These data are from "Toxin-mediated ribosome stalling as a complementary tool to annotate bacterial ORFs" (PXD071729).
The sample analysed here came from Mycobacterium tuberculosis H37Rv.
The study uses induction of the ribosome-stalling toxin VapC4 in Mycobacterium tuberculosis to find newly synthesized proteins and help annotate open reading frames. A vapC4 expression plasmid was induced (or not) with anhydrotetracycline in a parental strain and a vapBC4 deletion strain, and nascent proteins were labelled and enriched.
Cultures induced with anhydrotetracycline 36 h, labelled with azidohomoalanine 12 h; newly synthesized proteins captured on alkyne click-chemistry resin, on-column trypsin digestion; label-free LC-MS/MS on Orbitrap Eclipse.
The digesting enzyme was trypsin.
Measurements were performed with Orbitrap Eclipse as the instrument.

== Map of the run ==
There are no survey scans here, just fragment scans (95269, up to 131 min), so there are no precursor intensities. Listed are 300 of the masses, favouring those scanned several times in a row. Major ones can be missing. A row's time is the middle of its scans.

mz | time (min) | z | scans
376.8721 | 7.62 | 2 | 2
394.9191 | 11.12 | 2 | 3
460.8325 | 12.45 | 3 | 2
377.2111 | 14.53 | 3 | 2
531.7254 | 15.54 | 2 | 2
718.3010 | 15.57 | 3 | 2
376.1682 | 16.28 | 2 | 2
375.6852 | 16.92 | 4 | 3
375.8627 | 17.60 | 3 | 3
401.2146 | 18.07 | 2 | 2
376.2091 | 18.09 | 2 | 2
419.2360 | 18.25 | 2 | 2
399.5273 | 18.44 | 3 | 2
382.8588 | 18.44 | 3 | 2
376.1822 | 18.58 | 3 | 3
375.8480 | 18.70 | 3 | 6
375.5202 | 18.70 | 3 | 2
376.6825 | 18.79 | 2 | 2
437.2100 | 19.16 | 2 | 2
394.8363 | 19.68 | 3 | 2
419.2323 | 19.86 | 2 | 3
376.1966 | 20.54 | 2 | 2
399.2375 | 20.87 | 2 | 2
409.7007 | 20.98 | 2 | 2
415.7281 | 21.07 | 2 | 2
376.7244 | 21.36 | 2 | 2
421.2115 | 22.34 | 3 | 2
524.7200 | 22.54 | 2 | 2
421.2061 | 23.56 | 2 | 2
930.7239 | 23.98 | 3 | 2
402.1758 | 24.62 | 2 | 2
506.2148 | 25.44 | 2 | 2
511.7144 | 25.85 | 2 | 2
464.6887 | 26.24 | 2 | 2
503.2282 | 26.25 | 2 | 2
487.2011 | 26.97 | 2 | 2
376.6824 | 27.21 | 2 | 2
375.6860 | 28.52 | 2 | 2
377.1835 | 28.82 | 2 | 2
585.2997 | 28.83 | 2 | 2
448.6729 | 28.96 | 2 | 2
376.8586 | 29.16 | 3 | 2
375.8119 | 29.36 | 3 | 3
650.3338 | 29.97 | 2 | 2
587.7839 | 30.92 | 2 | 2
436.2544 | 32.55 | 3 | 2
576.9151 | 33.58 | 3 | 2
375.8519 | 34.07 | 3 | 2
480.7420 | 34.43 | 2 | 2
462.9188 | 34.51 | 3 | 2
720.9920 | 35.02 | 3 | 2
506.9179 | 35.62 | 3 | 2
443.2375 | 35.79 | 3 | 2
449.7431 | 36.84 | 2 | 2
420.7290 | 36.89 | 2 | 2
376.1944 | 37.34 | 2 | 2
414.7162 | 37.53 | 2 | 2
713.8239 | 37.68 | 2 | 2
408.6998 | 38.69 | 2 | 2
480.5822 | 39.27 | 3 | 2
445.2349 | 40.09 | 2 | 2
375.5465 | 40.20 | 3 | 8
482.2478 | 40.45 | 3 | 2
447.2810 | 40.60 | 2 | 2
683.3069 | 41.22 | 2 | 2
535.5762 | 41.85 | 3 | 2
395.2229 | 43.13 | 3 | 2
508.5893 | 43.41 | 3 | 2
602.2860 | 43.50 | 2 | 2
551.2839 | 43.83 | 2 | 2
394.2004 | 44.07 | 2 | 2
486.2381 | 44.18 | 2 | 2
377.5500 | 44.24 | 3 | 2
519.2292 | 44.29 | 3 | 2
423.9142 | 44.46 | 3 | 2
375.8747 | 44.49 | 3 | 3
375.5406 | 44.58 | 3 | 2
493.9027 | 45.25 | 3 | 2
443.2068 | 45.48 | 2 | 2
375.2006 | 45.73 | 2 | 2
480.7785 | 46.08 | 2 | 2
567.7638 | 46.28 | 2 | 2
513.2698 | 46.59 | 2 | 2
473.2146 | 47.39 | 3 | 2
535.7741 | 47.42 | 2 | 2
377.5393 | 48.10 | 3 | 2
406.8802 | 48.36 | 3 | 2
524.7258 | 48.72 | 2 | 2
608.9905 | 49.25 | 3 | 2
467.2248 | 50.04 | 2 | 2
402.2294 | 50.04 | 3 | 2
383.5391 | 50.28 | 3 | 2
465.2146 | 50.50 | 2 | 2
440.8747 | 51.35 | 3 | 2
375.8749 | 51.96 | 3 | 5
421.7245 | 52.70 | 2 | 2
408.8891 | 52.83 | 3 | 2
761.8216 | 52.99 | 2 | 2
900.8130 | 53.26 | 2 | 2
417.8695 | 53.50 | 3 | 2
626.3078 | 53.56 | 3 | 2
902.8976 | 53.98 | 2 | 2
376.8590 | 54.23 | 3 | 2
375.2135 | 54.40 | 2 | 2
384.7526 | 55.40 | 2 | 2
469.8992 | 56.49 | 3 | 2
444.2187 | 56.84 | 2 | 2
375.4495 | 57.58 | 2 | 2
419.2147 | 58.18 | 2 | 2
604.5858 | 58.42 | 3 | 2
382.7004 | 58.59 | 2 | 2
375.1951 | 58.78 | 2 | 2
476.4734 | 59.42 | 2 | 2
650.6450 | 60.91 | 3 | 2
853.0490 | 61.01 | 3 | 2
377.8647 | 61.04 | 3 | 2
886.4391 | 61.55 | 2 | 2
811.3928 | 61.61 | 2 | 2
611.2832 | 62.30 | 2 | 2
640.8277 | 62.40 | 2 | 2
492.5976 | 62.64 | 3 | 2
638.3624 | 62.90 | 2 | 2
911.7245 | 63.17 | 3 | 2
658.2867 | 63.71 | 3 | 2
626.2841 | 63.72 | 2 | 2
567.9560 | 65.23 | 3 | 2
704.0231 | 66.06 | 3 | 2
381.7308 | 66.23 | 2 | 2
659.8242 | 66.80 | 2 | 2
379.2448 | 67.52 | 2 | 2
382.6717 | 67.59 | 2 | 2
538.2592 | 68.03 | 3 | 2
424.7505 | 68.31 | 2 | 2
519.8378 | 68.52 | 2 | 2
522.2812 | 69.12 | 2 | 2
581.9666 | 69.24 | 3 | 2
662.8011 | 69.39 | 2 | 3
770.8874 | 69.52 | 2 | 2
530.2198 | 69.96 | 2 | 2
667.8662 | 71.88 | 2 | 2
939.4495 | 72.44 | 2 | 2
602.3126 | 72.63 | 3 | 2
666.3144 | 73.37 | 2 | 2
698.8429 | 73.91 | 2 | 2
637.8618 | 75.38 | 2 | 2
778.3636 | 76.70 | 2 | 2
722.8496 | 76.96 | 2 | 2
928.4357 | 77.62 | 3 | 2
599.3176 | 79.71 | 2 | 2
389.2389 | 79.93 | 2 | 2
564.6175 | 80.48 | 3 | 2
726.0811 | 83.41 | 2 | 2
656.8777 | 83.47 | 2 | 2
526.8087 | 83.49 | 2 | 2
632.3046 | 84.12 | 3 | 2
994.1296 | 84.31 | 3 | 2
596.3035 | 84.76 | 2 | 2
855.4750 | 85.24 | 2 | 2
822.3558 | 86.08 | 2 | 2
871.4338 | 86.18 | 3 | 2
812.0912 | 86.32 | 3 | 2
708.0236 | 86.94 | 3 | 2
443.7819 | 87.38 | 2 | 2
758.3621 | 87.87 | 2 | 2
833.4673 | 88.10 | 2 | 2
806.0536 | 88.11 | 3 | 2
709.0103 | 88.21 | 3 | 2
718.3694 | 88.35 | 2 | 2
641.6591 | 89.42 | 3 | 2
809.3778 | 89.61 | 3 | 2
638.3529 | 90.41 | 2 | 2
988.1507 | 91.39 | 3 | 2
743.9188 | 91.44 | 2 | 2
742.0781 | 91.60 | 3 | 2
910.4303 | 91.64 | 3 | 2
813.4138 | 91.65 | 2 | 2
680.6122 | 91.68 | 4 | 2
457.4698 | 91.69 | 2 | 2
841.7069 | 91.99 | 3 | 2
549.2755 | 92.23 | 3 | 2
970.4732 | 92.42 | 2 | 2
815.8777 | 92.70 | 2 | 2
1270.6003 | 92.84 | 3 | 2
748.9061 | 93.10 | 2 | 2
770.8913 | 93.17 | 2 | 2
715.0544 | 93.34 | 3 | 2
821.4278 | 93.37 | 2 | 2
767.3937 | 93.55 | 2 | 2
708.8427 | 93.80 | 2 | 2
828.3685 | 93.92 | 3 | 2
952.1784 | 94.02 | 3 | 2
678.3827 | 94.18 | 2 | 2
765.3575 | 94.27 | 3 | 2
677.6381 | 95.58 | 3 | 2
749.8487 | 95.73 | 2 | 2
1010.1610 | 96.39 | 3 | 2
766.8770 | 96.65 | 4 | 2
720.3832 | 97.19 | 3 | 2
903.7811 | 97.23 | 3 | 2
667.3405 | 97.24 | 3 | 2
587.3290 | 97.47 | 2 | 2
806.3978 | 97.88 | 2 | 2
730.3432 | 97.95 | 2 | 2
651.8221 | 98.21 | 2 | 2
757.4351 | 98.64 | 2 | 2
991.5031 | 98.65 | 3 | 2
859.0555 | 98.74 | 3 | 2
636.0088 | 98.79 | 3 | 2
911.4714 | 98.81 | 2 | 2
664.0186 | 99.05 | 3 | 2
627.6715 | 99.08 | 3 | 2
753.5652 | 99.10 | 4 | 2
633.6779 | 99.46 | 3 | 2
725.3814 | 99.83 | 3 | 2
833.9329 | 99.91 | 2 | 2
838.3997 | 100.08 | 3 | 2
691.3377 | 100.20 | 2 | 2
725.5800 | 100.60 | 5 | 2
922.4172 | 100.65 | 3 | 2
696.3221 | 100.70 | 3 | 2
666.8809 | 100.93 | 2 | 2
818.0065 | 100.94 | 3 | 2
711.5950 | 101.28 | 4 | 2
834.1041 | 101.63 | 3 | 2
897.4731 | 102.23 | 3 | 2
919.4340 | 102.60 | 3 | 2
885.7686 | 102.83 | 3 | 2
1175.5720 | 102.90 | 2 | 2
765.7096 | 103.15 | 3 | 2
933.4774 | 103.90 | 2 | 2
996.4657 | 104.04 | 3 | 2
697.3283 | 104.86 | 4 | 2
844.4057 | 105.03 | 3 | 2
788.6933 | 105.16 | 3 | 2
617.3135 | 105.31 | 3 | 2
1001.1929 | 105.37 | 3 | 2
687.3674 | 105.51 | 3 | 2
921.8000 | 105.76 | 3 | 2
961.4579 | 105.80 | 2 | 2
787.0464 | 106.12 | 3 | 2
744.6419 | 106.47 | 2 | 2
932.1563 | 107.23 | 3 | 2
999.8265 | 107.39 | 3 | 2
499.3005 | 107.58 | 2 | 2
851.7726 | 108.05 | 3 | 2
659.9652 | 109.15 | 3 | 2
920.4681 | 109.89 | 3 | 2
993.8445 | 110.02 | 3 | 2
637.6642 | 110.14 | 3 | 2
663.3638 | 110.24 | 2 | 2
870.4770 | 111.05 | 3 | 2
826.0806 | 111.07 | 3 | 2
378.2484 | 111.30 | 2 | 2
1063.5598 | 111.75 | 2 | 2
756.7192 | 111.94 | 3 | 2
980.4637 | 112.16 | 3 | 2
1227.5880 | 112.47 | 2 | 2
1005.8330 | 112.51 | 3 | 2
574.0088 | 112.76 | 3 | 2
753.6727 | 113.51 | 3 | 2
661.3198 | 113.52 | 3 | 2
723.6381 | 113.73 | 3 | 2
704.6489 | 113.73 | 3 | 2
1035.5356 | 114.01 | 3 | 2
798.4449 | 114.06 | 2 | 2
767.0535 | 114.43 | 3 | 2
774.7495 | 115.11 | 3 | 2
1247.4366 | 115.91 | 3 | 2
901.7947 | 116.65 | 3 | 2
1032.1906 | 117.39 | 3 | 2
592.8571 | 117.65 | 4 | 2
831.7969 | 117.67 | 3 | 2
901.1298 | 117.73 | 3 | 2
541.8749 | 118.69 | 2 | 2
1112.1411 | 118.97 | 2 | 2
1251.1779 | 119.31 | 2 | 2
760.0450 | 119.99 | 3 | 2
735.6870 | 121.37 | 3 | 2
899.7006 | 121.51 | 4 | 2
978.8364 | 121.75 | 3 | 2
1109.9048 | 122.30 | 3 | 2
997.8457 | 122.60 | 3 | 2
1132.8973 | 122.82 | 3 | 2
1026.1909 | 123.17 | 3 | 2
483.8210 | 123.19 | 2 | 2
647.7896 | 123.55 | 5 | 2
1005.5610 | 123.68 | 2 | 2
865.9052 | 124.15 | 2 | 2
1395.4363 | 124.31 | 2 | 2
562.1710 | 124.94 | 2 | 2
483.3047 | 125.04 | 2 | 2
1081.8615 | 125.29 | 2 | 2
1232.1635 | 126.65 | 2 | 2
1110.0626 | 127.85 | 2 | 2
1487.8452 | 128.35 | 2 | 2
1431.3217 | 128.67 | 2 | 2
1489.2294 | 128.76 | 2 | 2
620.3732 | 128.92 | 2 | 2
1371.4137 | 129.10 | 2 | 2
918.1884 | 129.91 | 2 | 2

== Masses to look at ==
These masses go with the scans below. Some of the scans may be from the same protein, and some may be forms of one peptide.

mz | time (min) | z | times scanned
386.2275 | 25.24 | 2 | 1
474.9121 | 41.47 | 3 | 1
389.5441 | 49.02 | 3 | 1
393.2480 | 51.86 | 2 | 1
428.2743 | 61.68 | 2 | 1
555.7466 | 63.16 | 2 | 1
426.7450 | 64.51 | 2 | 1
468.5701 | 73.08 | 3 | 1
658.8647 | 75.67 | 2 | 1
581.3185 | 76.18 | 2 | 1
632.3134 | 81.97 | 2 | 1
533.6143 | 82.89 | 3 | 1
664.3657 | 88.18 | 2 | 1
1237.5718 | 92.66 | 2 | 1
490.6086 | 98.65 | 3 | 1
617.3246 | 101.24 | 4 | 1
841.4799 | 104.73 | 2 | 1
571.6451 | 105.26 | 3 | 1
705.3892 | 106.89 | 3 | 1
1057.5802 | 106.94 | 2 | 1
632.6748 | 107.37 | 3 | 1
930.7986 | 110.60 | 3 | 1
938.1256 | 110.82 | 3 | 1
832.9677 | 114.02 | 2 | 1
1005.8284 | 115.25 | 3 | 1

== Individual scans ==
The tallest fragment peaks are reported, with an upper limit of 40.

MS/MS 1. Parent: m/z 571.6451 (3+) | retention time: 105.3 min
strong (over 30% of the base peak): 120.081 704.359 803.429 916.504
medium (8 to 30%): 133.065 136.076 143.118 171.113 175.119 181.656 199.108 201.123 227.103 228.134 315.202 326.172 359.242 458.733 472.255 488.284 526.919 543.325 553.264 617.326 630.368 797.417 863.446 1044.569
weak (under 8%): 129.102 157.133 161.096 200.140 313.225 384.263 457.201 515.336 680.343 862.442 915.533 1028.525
Explained peaks:
ion	m/z
y1 +R	175.119
y3 +LA	359.242
y4 +E	488.284
y5 +E	617.326
y6 +S	704.359
y7 +V	803.429
y8 +L	916.504
y9 +Q	1044.569
b2 +GL	171.113
b3 +G	228.134
b9	797.417
a2	143.118
a3	200.140
Peptide candidates:
1) GLGLAADAQLVSEELAR (99%)
Source protein: Phenolphthiocerol/phthiocerol polyketide synthase subunit A (ppsA, P9WQE7)

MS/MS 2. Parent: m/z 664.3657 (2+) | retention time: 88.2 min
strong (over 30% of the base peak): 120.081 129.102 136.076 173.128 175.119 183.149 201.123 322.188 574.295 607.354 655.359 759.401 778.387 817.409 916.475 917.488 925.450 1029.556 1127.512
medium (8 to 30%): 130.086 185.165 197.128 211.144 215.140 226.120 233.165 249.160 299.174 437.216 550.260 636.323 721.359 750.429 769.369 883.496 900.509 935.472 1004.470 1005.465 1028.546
Explained peaks:
ion	m/z
y1 +R	175.119
y7	817.409
y8 +V	916.475
y9 +L	1029.556
b3 +QGI	299.174
precursor-H2O++	655.359
Peptide candidates:
1) QGILVEAEALER (90%)
Source protein: Hypothetical arginine and alanine rich protein (Rv2802c, P71649)
Apparently also in the isolation window: SLSDFGFANVDR (2+, m/z 664.32): b2 201.123, y5 574.295, y6 721.359, y7 778.387, y8 925.450, y10 1127.512

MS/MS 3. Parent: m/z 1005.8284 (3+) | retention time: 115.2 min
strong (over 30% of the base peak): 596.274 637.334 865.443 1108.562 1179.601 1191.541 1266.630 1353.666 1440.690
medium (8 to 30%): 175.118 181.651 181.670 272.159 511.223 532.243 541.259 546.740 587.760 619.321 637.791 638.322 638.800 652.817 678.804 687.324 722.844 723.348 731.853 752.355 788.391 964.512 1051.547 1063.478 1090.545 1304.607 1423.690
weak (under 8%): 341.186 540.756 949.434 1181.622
Explained peaks:
ion	m/z
y1 +R	175.118
y5	637.334
y6 +D	752.355
y7 +L	865.443
y8 +V	964.512
y9 +S	1051.547
y10 +G	1108.562
y11 +A	1179.601
y12 +S	1266.630
y13 +S	1353.666
y14 +S	1440.690
b6	619.321
b9 +SQD	949.434
b10 +N	1063.478
b10++	532.243
b11 +Q	1191.541
b11++	596.274
b12 +I	1304.607
b12++	652.817
b14++ +SA	731.853
b15++ +L	788.391
y10-H2O	1090.545
y14-NH3	1423.690
b11-NH3++	587.760
b13-H2O++	687.324
b14-H2O++	722.844
int. ISA	272.159
b14-H2O++ iso1	723.348
Peptide candidates:
1) VAPHDVSQDNQISALSSSAGSVLDSLFDR (99%)
Source protein: Phenolphthiocerol/phthiocerol polyketide synthase subunit A (ppsA, P9WQE7)

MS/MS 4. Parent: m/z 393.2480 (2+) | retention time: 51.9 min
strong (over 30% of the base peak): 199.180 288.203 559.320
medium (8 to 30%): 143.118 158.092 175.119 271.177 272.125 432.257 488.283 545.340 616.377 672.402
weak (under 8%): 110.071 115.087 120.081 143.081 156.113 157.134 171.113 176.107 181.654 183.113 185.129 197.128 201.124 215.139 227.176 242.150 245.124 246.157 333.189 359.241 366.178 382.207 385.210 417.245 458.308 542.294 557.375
Explained peaks:
ion	m/z
y1 +R	175.119
y2 +L	288.203
y3 +E	417.245
y4 +A	488.283
y5 +A	559.320
y6 +I	672.402
b2 +II	227.176
y1-NH3	158.092
y2-NH3	271.177
y5-NH3	542.294
a2	199.180
int. AA-CO	115.087
int. AA	143.081
int. IA-CO	157.134
int. IA	185.129
int. AAE	272.125
int. IAAE	385.210
Peptide candidates:
1) IIAAELR (95%)
Source protein: Phenolphthiocerol/phthiocerol polyketide synthase subunit A (ppsA, P9WQE7)
Apparently also in the isolation window: GLAIVASR (2+, m/z 393.75): b2 171.113, b3 242.150, y3 333.189, y4 432.257, y5 545.340, y6 616.377

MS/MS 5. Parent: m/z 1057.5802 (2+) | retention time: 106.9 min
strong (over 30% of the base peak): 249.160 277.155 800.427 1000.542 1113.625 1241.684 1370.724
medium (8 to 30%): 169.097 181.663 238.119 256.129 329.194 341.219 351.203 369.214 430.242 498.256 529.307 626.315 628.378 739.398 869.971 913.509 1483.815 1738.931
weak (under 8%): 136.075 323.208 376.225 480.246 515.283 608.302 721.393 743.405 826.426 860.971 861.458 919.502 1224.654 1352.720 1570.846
Explained peaks:
ion	m/z
y3 +GPR	329.194
y4 +T	430.242
y5 +V	529.307
y6 +V	628.378
y7 +D	743.405
y8 +G	800.427
y9 +L	913.509
y10 +S	1000.542
y11 +I	1113.625
y12 +Q	1241.684
y13 +E	1370.724
y14 +I	1483.815
y15 +S	1570.846
y17 +PA	1738.931
y17++	869.971
y18++ +V	919.502
b2 +LY	277.155
b3 +V	376.225
y12-NH3	1224.654
y13-H2O	1352.720
y17-H2O++	860.971
y17-NH3++	861.458
a2	249.160
int. PA	169.097
int. PAS-H2O	238.119
int. PAS	256.129
int. PASI	369.214
int. PASIE	498.256
int. PASIEQ	626.315
immonium Y	136.075
Peptide candidates:
1) LYVPASIEQISLGDVVTGPR (99%)
Source protein: Phenolphthiocerol/phthiocerol polyketide synthase subunit A (ppsA, P9WQE7)

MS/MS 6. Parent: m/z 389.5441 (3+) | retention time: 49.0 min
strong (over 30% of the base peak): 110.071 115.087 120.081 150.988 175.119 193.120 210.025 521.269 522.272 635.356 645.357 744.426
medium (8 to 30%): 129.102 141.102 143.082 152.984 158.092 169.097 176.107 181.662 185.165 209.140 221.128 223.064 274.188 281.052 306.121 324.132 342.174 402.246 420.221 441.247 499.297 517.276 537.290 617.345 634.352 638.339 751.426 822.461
Explained peaks:
ion	m/z
y1 +R	175.119
y5	645.357
y6 +V	744.426
y7++ +H	441.247
b5	522.272
y1-NH3	158.092
a2	129.102
int. GEH-H2O	306.121
int. GEH	324.132
immonium H	110.071
Peptide candidates:
1) VGEHVEEVLR (90%)
Source protein: Hypothetical arginine and alanine rich protein (Rv2802c, P71649)

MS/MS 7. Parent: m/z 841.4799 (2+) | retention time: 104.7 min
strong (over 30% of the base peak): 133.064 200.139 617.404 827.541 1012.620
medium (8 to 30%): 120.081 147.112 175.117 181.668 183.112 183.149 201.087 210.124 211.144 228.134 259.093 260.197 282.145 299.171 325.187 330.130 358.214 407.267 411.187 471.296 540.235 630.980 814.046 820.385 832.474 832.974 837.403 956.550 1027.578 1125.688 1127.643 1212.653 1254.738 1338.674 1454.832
Explained peaks:
ion	m/z
y1 +K	147.112
y2 +I	260.197
y3 +F	407.267
y5 +PL	617.404
y7 +PL	827.541
y9 +GQ	1012.620
y10 +L	1125.688
y11 +E	1254.738
y13 +AE	1454.832
b2 +QV	228.134
b3 +A	299.171
b2-H2O	210.124
b3-NH3	282.145
b4-NH3	411.187
b5-NH3	540.235
b8-H2O	837.403
a2	200.139
precursor-H2O++	832.474
precursor-NH3++	832.974
int. PL-CO	183.149
int. AE	201.087
int. PL	211.144
int. EE	259.093
int. AEE	330.130
int. PLF	358.214
int. LPLF	471.296
immonium F	120.081
Peptide candidates:
1) QVAEELGQPLPLFIK (99%)
Source protein: Galactofuranosyltransferase GlfT2 (glfT2, O53585)

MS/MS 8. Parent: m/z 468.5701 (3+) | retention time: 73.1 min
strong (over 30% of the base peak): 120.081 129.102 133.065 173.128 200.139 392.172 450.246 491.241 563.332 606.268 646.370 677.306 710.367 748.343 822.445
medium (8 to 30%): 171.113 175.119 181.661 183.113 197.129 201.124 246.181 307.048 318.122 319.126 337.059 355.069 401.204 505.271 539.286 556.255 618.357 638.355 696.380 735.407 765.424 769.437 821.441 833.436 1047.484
Explained peaks:
ion	m/z
y1 +R	175.119
y3 +GC(+57.02)	392.172
y4 +V	491.241
y5 +D	606.268
y6 +A	677.306
y7 +A	748.343
y10 +EAV	1047.484
y2-NH3	318.122
b6-H2O	539.286
b7-H2O	638.355
a2	129.102
int. TVEA	401.204
Peptide candidates:
1) GVTVEAVAADVGC(+57.02)R (99%)
Source protein: Phenolphthiocerol/phthiocerol polyketide synthase subunit A (ppsA, P9WQE7)

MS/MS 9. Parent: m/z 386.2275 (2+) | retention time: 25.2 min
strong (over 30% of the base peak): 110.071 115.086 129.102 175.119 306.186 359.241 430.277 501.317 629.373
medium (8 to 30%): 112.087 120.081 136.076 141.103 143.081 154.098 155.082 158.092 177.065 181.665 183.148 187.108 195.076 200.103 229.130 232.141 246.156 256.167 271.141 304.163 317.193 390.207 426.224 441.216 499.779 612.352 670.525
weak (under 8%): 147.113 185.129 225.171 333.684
Explained peaks:
ion	m/z
y1 +R	175.119
y2 +A	246.156
y3 +L	359.241
y4 +A	430.277
y5 +A	501.317
y6 +Q	629.373
b2 +AA	143.081
b3 +Q	271.141
y1-NH3	158.092
y2-NH3	229.130
y6-NH3	612.352
a2	115.086
int. AL	185.129
int. AQ	200.103
int. AAL	256.167
immonium R-NH3	112.087
Peptide candidates:
1) AAQAALAR (99%)
Source protein: Hypothetical arginine and alanine rich protein (Rv2802c, P71649)

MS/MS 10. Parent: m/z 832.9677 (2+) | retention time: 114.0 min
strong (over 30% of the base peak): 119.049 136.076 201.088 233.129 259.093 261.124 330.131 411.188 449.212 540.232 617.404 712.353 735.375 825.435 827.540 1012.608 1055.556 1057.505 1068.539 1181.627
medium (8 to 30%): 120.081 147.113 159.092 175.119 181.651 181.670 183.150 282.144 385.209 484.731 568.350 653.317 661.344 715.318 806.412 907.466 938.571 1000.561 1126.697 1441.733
Compared with scan 7, the neutral mass is about 17.02 Da lighter. The peaks in common include scan 7's y1, y5 and y7. Shifted by that mass: scan 7's b3 to 282.144.
Explained peaks:
ion	m/z
y1 +K	147.113
y5	617.404
y7 +PL	827.540
b3 +(-17.03)-QVA	282.144
b4 +E	411.188
b5 +E	540.232
b6 +L	653.317
y8-NH3	938.571
int. AEE	330.131
int. PLPLF	568.350
immonium F	120.081
Peptide candidates:
1) (-17.03)-QVAEELGQPLPLFIK (99%)
Source protein: Galactofuranosyltransferase GlfT2 (glfT2, O53585)
Apparently also in the isolation window: GPAAESMAVTAAPYIGWLYTTAEK (3+, m/z 833.41): y6 712.353, y7 825.435, b12 1057.505, y9 1068.539, y10 1181.627, y12 1441.733

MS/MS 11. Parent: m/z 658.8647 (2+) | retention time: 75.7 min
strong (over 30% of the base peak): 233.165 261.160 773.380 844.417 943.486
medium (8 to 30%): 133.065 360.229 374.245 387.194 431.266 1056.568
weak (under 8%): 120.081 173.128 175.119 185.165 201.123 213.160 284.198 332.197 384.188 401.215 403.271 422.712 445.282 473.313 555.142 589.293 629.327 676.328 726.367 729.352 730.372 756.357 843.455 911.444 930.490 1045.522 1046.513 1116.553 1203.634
Explained peaks:
ion	m/z
y1 +R	175.119
y3 +PE	401.215
y5 +ST	589.293
y6 +S	676.328
y7 +P	773.380
y7++	387.194
y8 +A	844.417
y8++	422.712
y9 +V	943.486
y10 +L	1056.568
y11 +F	1203.634
b2 +IF	261.160
b3 +L	374.245
b4 +V	473.313
y3-NH3	384.188
y7-NH3	756.357
a2	233.165
int. LV-CO	185.165
int. LV	213.160
int. LVA	284.198
int. FLV	360.229
int. FLVA	431.266
immonium F	120.081
Peptide candidates:
1) IFLVAPSSTPER (99%)
Source protein: Tryptophan synthase alpha chain (trpA, P9WFY1)

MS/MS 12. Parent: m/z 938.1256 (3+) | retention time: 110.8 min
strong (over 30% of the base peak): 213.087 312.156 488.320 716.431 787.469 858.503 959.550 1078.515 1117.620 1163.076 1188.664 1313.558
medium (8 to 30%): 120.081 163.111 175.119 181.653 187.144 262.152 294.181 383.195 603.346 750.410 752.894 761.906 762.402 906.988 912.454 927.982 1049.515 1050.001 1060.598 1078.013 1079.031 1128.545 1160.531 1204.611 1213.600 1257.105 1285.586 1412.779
Explained peaks:
ion	m/z
y1 +R	175.119
y2 +S	262.152
y4 +LI	488.320
y5 +D	603.346
y6 +L	716.431
y7 +A	787.469
y8 +A	858.503
y9 +T	959.550
y10 +T	1060.598
y11 +G	1117.620
y12 +A	1188.664
y15++ +PDV	750.410
y21++	1049.515
y22++ +G	1078.013
y24++ +GL	1163.076
y25++ +T	1213.600
y26++ +S	1257.105
b14	1313.558
int. PD	213.087
int. PDV	312.156
int. APDV	383.195
immonium F	120.081
y22++ iso1	1078.515
Peptide candidates:
1) EGLSTGLGDEGGFAPDVAGTTAALDLISR with a sodium ion in place of a proton (+21.982 Da) (unlocalised) (90%)
Source protein: Enolase (eno, P9WNL1)

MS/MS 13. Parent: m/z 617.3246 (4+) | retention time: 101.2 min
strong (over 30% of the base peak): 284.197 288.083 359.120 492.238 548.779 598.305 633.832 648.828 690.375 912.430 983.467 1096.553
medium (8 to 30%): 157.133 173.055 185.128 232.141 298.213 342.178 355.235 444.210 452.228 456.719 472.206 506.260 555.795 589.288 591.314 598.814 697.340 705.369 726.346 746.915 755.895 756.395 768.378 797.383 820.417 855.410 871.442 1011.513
Explained peaks:
ion	m/z
y4	452.228
y5 +H	589.288
y6 +H	726.346
y7 +A	797.383
y9 +TL	1011.513
y9++	506.260
y10++ +V	555.795
y11++ +A	591.314
y12++ +D	648.828
y13++ +L	705.369
y14++ +T	755.895
y15++ +E	820.417
b3 +VNQ	342.178
y14++ iso1	756.395
Peptide candidates:
1) VNQIGTLTETLDAVTLAHHGGYR (99%)
Source protein: Enolase (eno, P9WNL1)
Apparently also in the isolation window: DGDAILAVIAGSAVNHDGR (3+, m/z 617.65): b2 173.055, y2 232.141, b3 288.083, b4 359.120, b5 472.206, y6 697.340, y7 768.378, y8 855.410, y9 912.430, y10 983.467, y11 1096.553

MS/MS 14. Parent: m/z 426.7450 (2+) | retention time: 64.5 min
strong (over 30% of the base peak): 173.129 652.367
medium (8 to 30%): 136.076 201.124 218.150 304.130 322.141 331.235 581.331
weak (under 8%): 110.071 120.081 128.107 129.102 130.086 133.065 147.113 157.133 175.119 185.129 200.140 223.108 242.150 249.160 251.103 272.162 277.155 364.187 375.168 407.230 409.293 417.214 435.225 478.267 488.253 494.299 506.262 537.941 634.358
Explained peaks:
ion	m/z
y1 +K	147.113
y2 +A	218.150
y3 +L	331.235
y4 +Y	494.299
y5 +S	581.331
y6 +A	652.367
b2 +SL	201.124
b3 +A	272.162
y1-H2O	129.102
y1-NH3	130.086
y2-H2O	200.140
y6-H2O	634.358
a2	173.129
int. LA-CO	157.133
int. LA	185.129
int. SY-CO	223.108
int. YL-CO	249.160
int. SY	251.103
int. YL	277.155
int. ASY-H2O	304.130
int. ASY	322.141
int. SYL	364.187
int. LASY	435.225
immonium Y	136.076
Peptide candidates:
1) SLASYLAK (99%)
Source protein: Phenolphthiocerol/phthiocerol polyketide synthase subunit A (ppsA, P9WQE7)

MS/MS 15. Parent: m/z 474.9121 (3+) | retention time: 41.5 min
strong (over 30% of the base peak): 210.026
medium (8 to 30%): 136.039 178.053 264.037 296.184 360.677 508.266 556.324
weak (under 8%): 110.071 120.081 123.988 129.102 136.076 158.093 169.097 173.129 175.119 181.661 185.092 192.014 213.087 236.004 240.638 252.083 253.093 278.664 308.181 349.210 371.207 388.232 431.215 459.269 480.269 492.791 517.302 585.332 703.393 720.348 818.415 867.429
Explained peaks:
ion	m/z
y1 +R	175.119
y4 +AAA	388.232
y5 +A	459.269
y6 +P	556.324
y6++	278.664
y7 +F	703.393
y8 +D	818.415
b3 +VRD	371.207
b4 +H	508.266
b6 +PD	720.348
b6++	360.677
y1-NH3	158.093
a4	480.269
immonium H	110.071
immonium F	120.081
Peptide candidates:
1) VRDHPDFPAAAAR (99%)
Source protein: Galactofuranosyltransferase GlfT2 (glfT2, O53585)

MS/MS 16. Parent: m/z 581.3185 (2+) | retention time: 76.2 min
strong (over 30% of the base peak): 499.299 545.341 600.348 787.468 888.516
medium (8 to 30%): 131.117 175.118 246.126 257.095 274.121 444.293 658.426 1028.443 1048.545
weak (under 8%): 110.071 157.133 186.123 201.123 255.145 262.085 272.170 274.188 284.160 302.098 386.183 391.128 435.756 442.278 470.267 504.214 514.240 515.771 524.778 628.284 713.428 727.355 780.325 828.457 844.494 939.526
Explained peaks:
ion	m/z
y1 +R	175.118
y2 +V	274.188
y4 +GL	444.293
y5 +T	545.341
y6 +I	658.426
y7 +E	787.468
y8 +T	888.516
y9 +C(+57.02)	1048.545
y9++	524.778
b2 +IC(+57.02)	274.121
b4 +TE	504.214
y8-H2O++	435.756
y9-H2O++	515.771
a2	246.126
int. C(+57.02)T	262.085
int. C(+57.02)TE	391.128
Peptide candidates:
1) IC(+57.02)TEITGLVR (99%)
Source protein: Phenolphthiocerol/phthiocerol polyketide synthase subunit A (ppsA, P9WQE7)
Apparently also in the isolation window: TFHQGGVGEDITGGLPR (3+, m/z 580.96): y2 272.170, b3 386.183, y4 442.278, y5 499.299, b4 514.240, y6 600.348, b6 628.284, y7 713.428, b7 727.355, y8 828.457, b10 1028.443

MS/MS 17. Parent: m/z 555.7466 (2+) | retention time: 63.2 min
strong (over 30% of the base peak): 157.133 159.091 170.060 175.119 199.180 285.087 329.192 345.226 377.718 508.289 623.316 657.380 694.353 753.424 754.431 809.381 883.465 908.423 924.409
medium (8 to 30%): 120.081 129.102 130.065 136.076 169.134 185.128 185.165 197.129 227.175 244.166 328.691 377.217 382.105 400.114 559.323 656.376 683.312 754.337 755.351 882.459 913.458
Explained peaks:
ion	m/z
y1 +R	175.119
y3 +GL	345.226
y4 +Y	508.289
y5 +D	623.316
y6 +A	694.353
y7 +D	809.381
y8 +D	924.409
immonium Y	136.076
immonium W	159.091
Peptide candidates:
1) WDDADYGLR (99%)
Source protein: Galactofuranosyltransferase GlfT2 (glfT2, O53585)

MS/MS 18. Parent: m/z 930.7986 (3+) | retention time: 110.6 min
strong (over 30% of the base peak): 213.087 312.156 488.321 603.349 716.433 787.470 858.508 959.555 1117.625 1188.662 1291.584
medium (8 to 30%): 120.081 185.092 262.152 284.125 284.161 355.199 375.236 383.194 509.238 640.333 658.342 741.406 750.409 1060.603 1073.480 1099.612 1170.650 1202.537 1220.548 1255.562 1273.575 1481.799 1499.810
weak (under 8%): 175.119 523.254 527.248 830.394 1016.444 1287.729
Against scan 12, the neutral mass is about 21.98 Da lighter. Shared peaks include scan 12's y6, y7, y8, y9, y10, y11, y12 and y15++. Shifted by that mass: scan 12's b14 to 1291.584.
Explained peaks:
ion	m/z
y1 +R	175.119
y2 +S	262.152
y3 +I	375.236
y4 +L	488.321
y5 +D	603.349
y6 +L	716.433
y7 +A	787.470
y8 +A	858.508
y9 +T	959.555
y10 +T	1060.603
y11 +G	1117.625
y12 +A	1188.662
y13 +V	1287.729
y15 +PD	1499.810
y15++	750.409
b7	658.342
b9 +GD	830.394
b12 +EGG	1073.480
b13 +F	1220.548
b14 +A	1291.584
y11-H2O	1099.612
y12-H2O	1170.650
y15-H2O	1481.799
y15-H2O++	741.406
b6-H2O	527.248
b7-H2O	640.333
b13-H2O	1202.537
b14-H2O	1273.575
int. PD-CO	185.092
int. PD	213.087
int. APD	284.125
int. PDV	312.156
int. APDV	383.194
immonium F	120.081
Peptide candidates:
1) EGLSTGLGDEGGFAPDVAGTTAALDLISR (99%)
Source protein: Enolase (eno, P9WNL1)

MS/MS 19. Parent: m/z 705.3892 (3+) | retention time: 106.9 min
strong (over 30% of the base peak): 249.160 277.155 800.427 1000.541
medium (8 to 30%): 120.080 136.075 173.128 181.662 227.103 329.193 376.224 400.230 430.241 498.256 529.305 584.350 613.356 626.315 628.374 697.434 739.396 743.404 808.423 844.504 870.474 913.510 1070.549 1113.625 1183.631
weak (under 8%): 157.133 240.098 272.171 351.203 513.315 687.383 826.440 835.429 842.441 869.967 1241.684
The same neutral mass as scan 5, at another charge and at about the same time. Recurring here: that scan's y6, y7, y8, y9, y10, y11, y12 and y17++.
Explained peaks:
ion	m/z
y2 +PR	272.171
y3 +G	329.193
y4 +T	430.241
y5 +V	529.305
y6 +V	628.374
y7 +D	743.404
y8 +G	800.427
y9 +L	913.510
y10 +S	1000.541
y11 +I	1113.625
y12 +Q	1241.684
y17++	869.967
b2 +LY	277.155
b3 +V	376.224
b11-H2O	1183.631
a2	249.160
int. PASIE	498.256
int. PASIEQ	626.315
immonium Y	136.075
y17++ iso1	870.474
Peptide candidates:
1) LYVPASIEQISLGDVVTGPR (99%)
Source protein: Phenolphthiocerol/phthiocerol polyketide synthase subunit A (ppsA, P9WQE7)
Apparently also in the isolation window: AIGPGGLFLALPGAR (2+, m/z 705.42): y4 400.230, y5 513.315, y6 584.350, y7 697.434, y8 844.504

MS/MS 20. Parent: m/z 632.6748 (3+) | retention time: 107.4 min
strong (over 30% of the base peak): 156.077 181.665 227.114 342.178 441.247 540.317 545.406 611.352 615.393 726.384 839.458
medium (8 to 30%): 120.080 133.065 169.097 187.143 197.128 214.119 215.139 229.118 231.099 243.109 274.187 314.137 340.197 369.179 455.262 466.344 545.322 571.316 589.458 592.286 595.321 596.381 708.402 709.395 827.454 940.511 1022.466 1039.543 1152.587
Relative to scan 13, the neutral mass is about 570.27 Da lighter. The peaks in common include scan 13's b3. Shifted by that mass: scan 13's y6 to 156.077 (y1 here), y7 to 227.114 (y2 here), y9 to 441.247 (y4 here).
Explained peaks:
ion	m/z
y1 +H	156.077
y2 +A	227.114
y3 +L	340.197
y4 +T	441.247
y5 +V	540.317
y6 +A	611.352
y7 +D	726.384
y8 +L	839.458
y9 +T	940.511
b2 +VN	214.119
b3 +Q	342.178
b4 +I	455.262
b8	827.454
y11-H2O	1152.587
b6-H2O	595.321
b7-H2O	708.402
b7-NH3	709.395
b10-H2O	1039.543
int. TL-CO	187.143
int. TL-H2O	197.128
int. TL	215.139
int. LD	229.118
int. TE	231.099
int. NQ	243.109
Peptide candidates:
1) VNQIGTLTETLDAVTLAH (99%)
Source protein: Enolase (eno, P9WNL1)

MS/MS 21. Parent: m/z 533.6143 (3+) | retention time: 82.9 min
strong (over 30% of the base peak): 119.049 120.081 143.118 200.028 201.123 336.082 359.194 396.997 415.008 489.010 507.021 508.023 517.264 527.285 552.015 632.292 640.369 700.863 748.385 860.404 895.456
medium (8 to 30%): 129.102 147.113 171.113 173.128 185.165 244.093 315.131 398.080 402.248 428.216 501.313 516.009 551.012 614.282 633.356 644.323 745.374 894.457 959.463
Explained peaks:
ion	m/z
y1 +K	147.113
y3 +PD	359.194
y5 +GT	517.264
y6 +D	632.292
y7 +L	745.374
y8 +D	860.404
y9 +V	959.463
b5	527.285
b6 +L	640.369
y1-H2O	129.102
y6-H2O	614.282
a2	185.165
int. DQA	315.131
int. DQAL	428.216
Peptide candidates:
1) LVDQALVDLDGTPDK (99%)
Source protein: Enolase (eno, P9WNL1)

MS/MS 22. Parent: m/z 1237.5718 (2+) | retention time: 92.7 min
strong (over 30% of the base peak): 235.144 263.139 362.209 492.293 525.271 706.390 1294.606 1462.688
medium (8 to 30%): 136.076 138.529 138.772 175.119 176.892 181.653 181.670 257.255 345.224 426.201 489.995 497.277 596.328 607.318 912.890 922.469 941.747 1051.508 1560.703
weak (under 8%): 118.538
Explained peaks:
ion	m/z
y1 +R	175.119
y3 +AV	345.224
y4 +F	492.293
y5 +D	607.318
y6 +V	706.390
y8 +TD	922.469
y9 +E	1051.508
y12 +GAD	1294.606
y14 +PA	1462.688
b2 +YV	263.139
b3 +V	362.209
b4 +Y	525.271
a2	235.144
a4	497.277
immonium Y	136.076
Peptide candidates:
1) YVVYVADSDPAGADETDVDFAVR (99%)
Source protein: Phenolphthiocerol/phthiocerol polyketide synthase subunit A (ppsA, P9WQE7)

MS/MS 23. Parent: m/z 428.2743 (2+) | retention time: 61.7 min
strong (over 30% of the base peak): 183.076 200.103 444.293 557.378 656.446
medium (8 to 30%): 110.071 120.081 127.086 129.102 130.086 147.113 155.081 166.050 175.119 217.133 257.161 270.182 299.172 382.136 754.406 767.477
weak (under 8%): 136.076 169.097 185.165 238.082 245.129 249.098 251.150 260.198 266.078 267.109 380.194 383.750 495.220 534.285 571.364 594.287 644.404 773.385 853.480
Explained peaks:
ion	m/z
y1 +R	175.119
y4 +GLV	444.293
y5 +I	557.378
y6 +V	656.446
b2 +AQ	200.103
b3 +V	299.172
y2-NH3	257.161
y7-NH3	767.477
b2-NH3	183.076
int. VIG	270.182
Peptide candidates:
1) AQVIGLVR (99%)
Source protein: Galactofuranosyltransferase GlfT2 (glfT2, O53585)

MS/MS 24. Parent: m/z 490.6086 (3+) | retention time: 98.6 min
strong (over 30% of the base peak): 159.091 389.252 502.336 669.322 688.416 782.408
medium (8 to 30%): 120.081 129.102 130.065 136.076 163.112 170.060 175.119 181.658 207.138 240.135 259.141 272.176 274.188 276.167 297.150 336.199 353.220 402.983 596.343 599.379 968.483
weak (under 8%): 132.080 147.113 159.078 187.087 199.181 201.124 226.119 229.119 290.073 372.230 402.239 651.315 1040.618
Explained peaks:
ion	m/z
y1 +R	175.119
y2 +T	276.167
y3 +L	389.252
y4 +I	502.336
y5 +W	688.416
y9	1040.618
b7	669.322
b8 +L	782.408
b9 +W	968.483
y2-NH3	259.141
y5-NH3++	336.199
b7-H2O	651.315
a2	159.078
int. PAA	240.135
int. PAAL	353.220
immonium W	159.091
Peptide candidates:
1) DADKPAALWILTR (99%)
Source protein: Phenolphthiocerol/phthiocerol polyketide synthase subunit A (ppsA, P9WQE7)

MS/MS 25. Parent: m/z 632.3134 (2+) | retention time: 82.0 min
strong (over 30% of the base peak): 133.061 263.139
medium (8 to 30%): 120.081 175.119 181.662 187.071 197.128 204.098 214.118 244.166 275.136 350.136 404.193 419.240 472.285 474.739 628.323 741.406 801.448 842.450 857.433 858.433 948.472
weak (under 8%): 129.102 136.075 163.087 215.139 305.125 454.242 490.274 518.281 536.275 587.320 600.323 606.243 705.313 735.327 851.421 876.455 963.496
Explained peaks:
ion	m/z
y1 +R	175.119
y8	876.455
y9 +S	963.496
y8-H2O	858.433
Peptide candidates:
1) NWSVMAATEVR (90%)
Source protein: Phenolphthiocerol/phthiocerol polyketide synthase subunit A (ppsA, P9WQE7)

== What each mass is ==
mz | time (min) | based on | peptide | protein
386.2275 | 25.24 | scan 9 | AAQAALAR | Hypothetical arginine and alanine rich protein (P71649)
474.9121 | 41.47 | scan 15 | VRDHPDFPAAAAR | glfT2
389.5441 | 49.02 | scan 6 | VGEHVEEVLR | Hypothetical arginine and alanine rich protein (P71649)
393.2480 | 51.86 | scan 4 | IIAAELR | ppsA
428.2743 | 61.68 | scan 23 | AQVIGLVR | glfT2
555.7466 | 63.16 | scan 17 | WDDADYGLR | glfT2
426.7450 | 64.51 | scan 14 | SLASYLAK | ppsA
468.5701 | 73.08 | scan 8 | GVTVEAVAADVGC(+57.02)R | ppsA
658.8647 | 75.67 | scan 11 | IFLVAPSSTPER | trpA
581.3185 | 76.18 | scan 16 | IC(+57.02)TEITGLVR | ppsA
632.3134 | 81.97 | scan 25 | NWSVMAATEVR | ppsA
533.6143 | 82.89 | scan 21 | LVDQALVDLDGTPDK | eno
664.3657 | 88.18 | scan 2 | QGILVEAEALER | Hypothetical arginine and alanine rich protein (P71649)
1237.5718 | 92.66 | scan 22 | YVVYVADSDPAGADETDVDFAVR | ppsA
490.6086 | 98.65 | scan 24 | DADKPAALWILTR | ppsA
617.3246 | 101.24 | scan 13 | VNQIGTLTETLDAVTLAHHGGYR | eno
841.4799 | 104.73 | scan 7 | QVAEELGQPLPLFIK | glfT2
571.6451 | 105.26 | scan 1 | GLGLAADAQLVSEELAR | ppsA
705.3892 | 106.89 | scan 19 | LYVPASIEQISLGDVVTGPR | ppsA
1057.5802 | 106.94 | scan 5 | LYVPASIEQISLGDVVTGPR | ppsA
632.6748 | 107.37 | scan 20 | VNQIGTLTETLDAVTLAH | eno
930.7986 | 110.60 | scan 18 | EGLSTGLGDEGGFAPDVAGTTAALDLISR | eno
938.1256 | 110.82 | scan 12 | EGLSTGLGDEGGFAPDVAGTTAALDLISR and a sodium ion in place of a proton (+21.982 Da), position not fixed by the fragments | eno
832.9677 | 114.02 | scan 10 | (-17.03)-QVAEELGQPLPLFIK | glfT2
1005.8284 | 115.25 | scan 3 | VAPHDVSQDNQISALSSSAGSVLDSLFDR | ppsA

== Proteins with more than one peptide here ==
- Scans 1, 3, 4, 5, 8, 14, 16, 19, 22, 24 and 25: 10 peptides of Phenolphthiocerol/phthiocerol polyketide synthase subunit A (ppsA, P9WQE7). These scans cover residues 1202-1221, 1349-1381, 1387-1399, 1555-1568, 1684-1700, 1751-1761, 1771-1777, 1827-1834 and 1836-1864 of its 1876 residues.
- Scans 2, 6 and 9: 3 peptides of Hypothetical arginine and alanine rich protein (Rv2802c, P71649). These scans cover residues 13-20, 209-220 and 331-340 of its 347 residues.
- Scans 7, 10, 15, 17 and 23: 4 peptides of Galactofuranosyltransferase GlfT2 (glfT2, O53585). These scans cover residues 205-217, 355-378 and 430-437 of its 637 residues.
- Scans 12, 13, 18, 20 and 21: 4 peptides of Enolase (eno, P9WNL1). These scans cover residues 88-102, 195-223 and 336-358 of its 429 residues.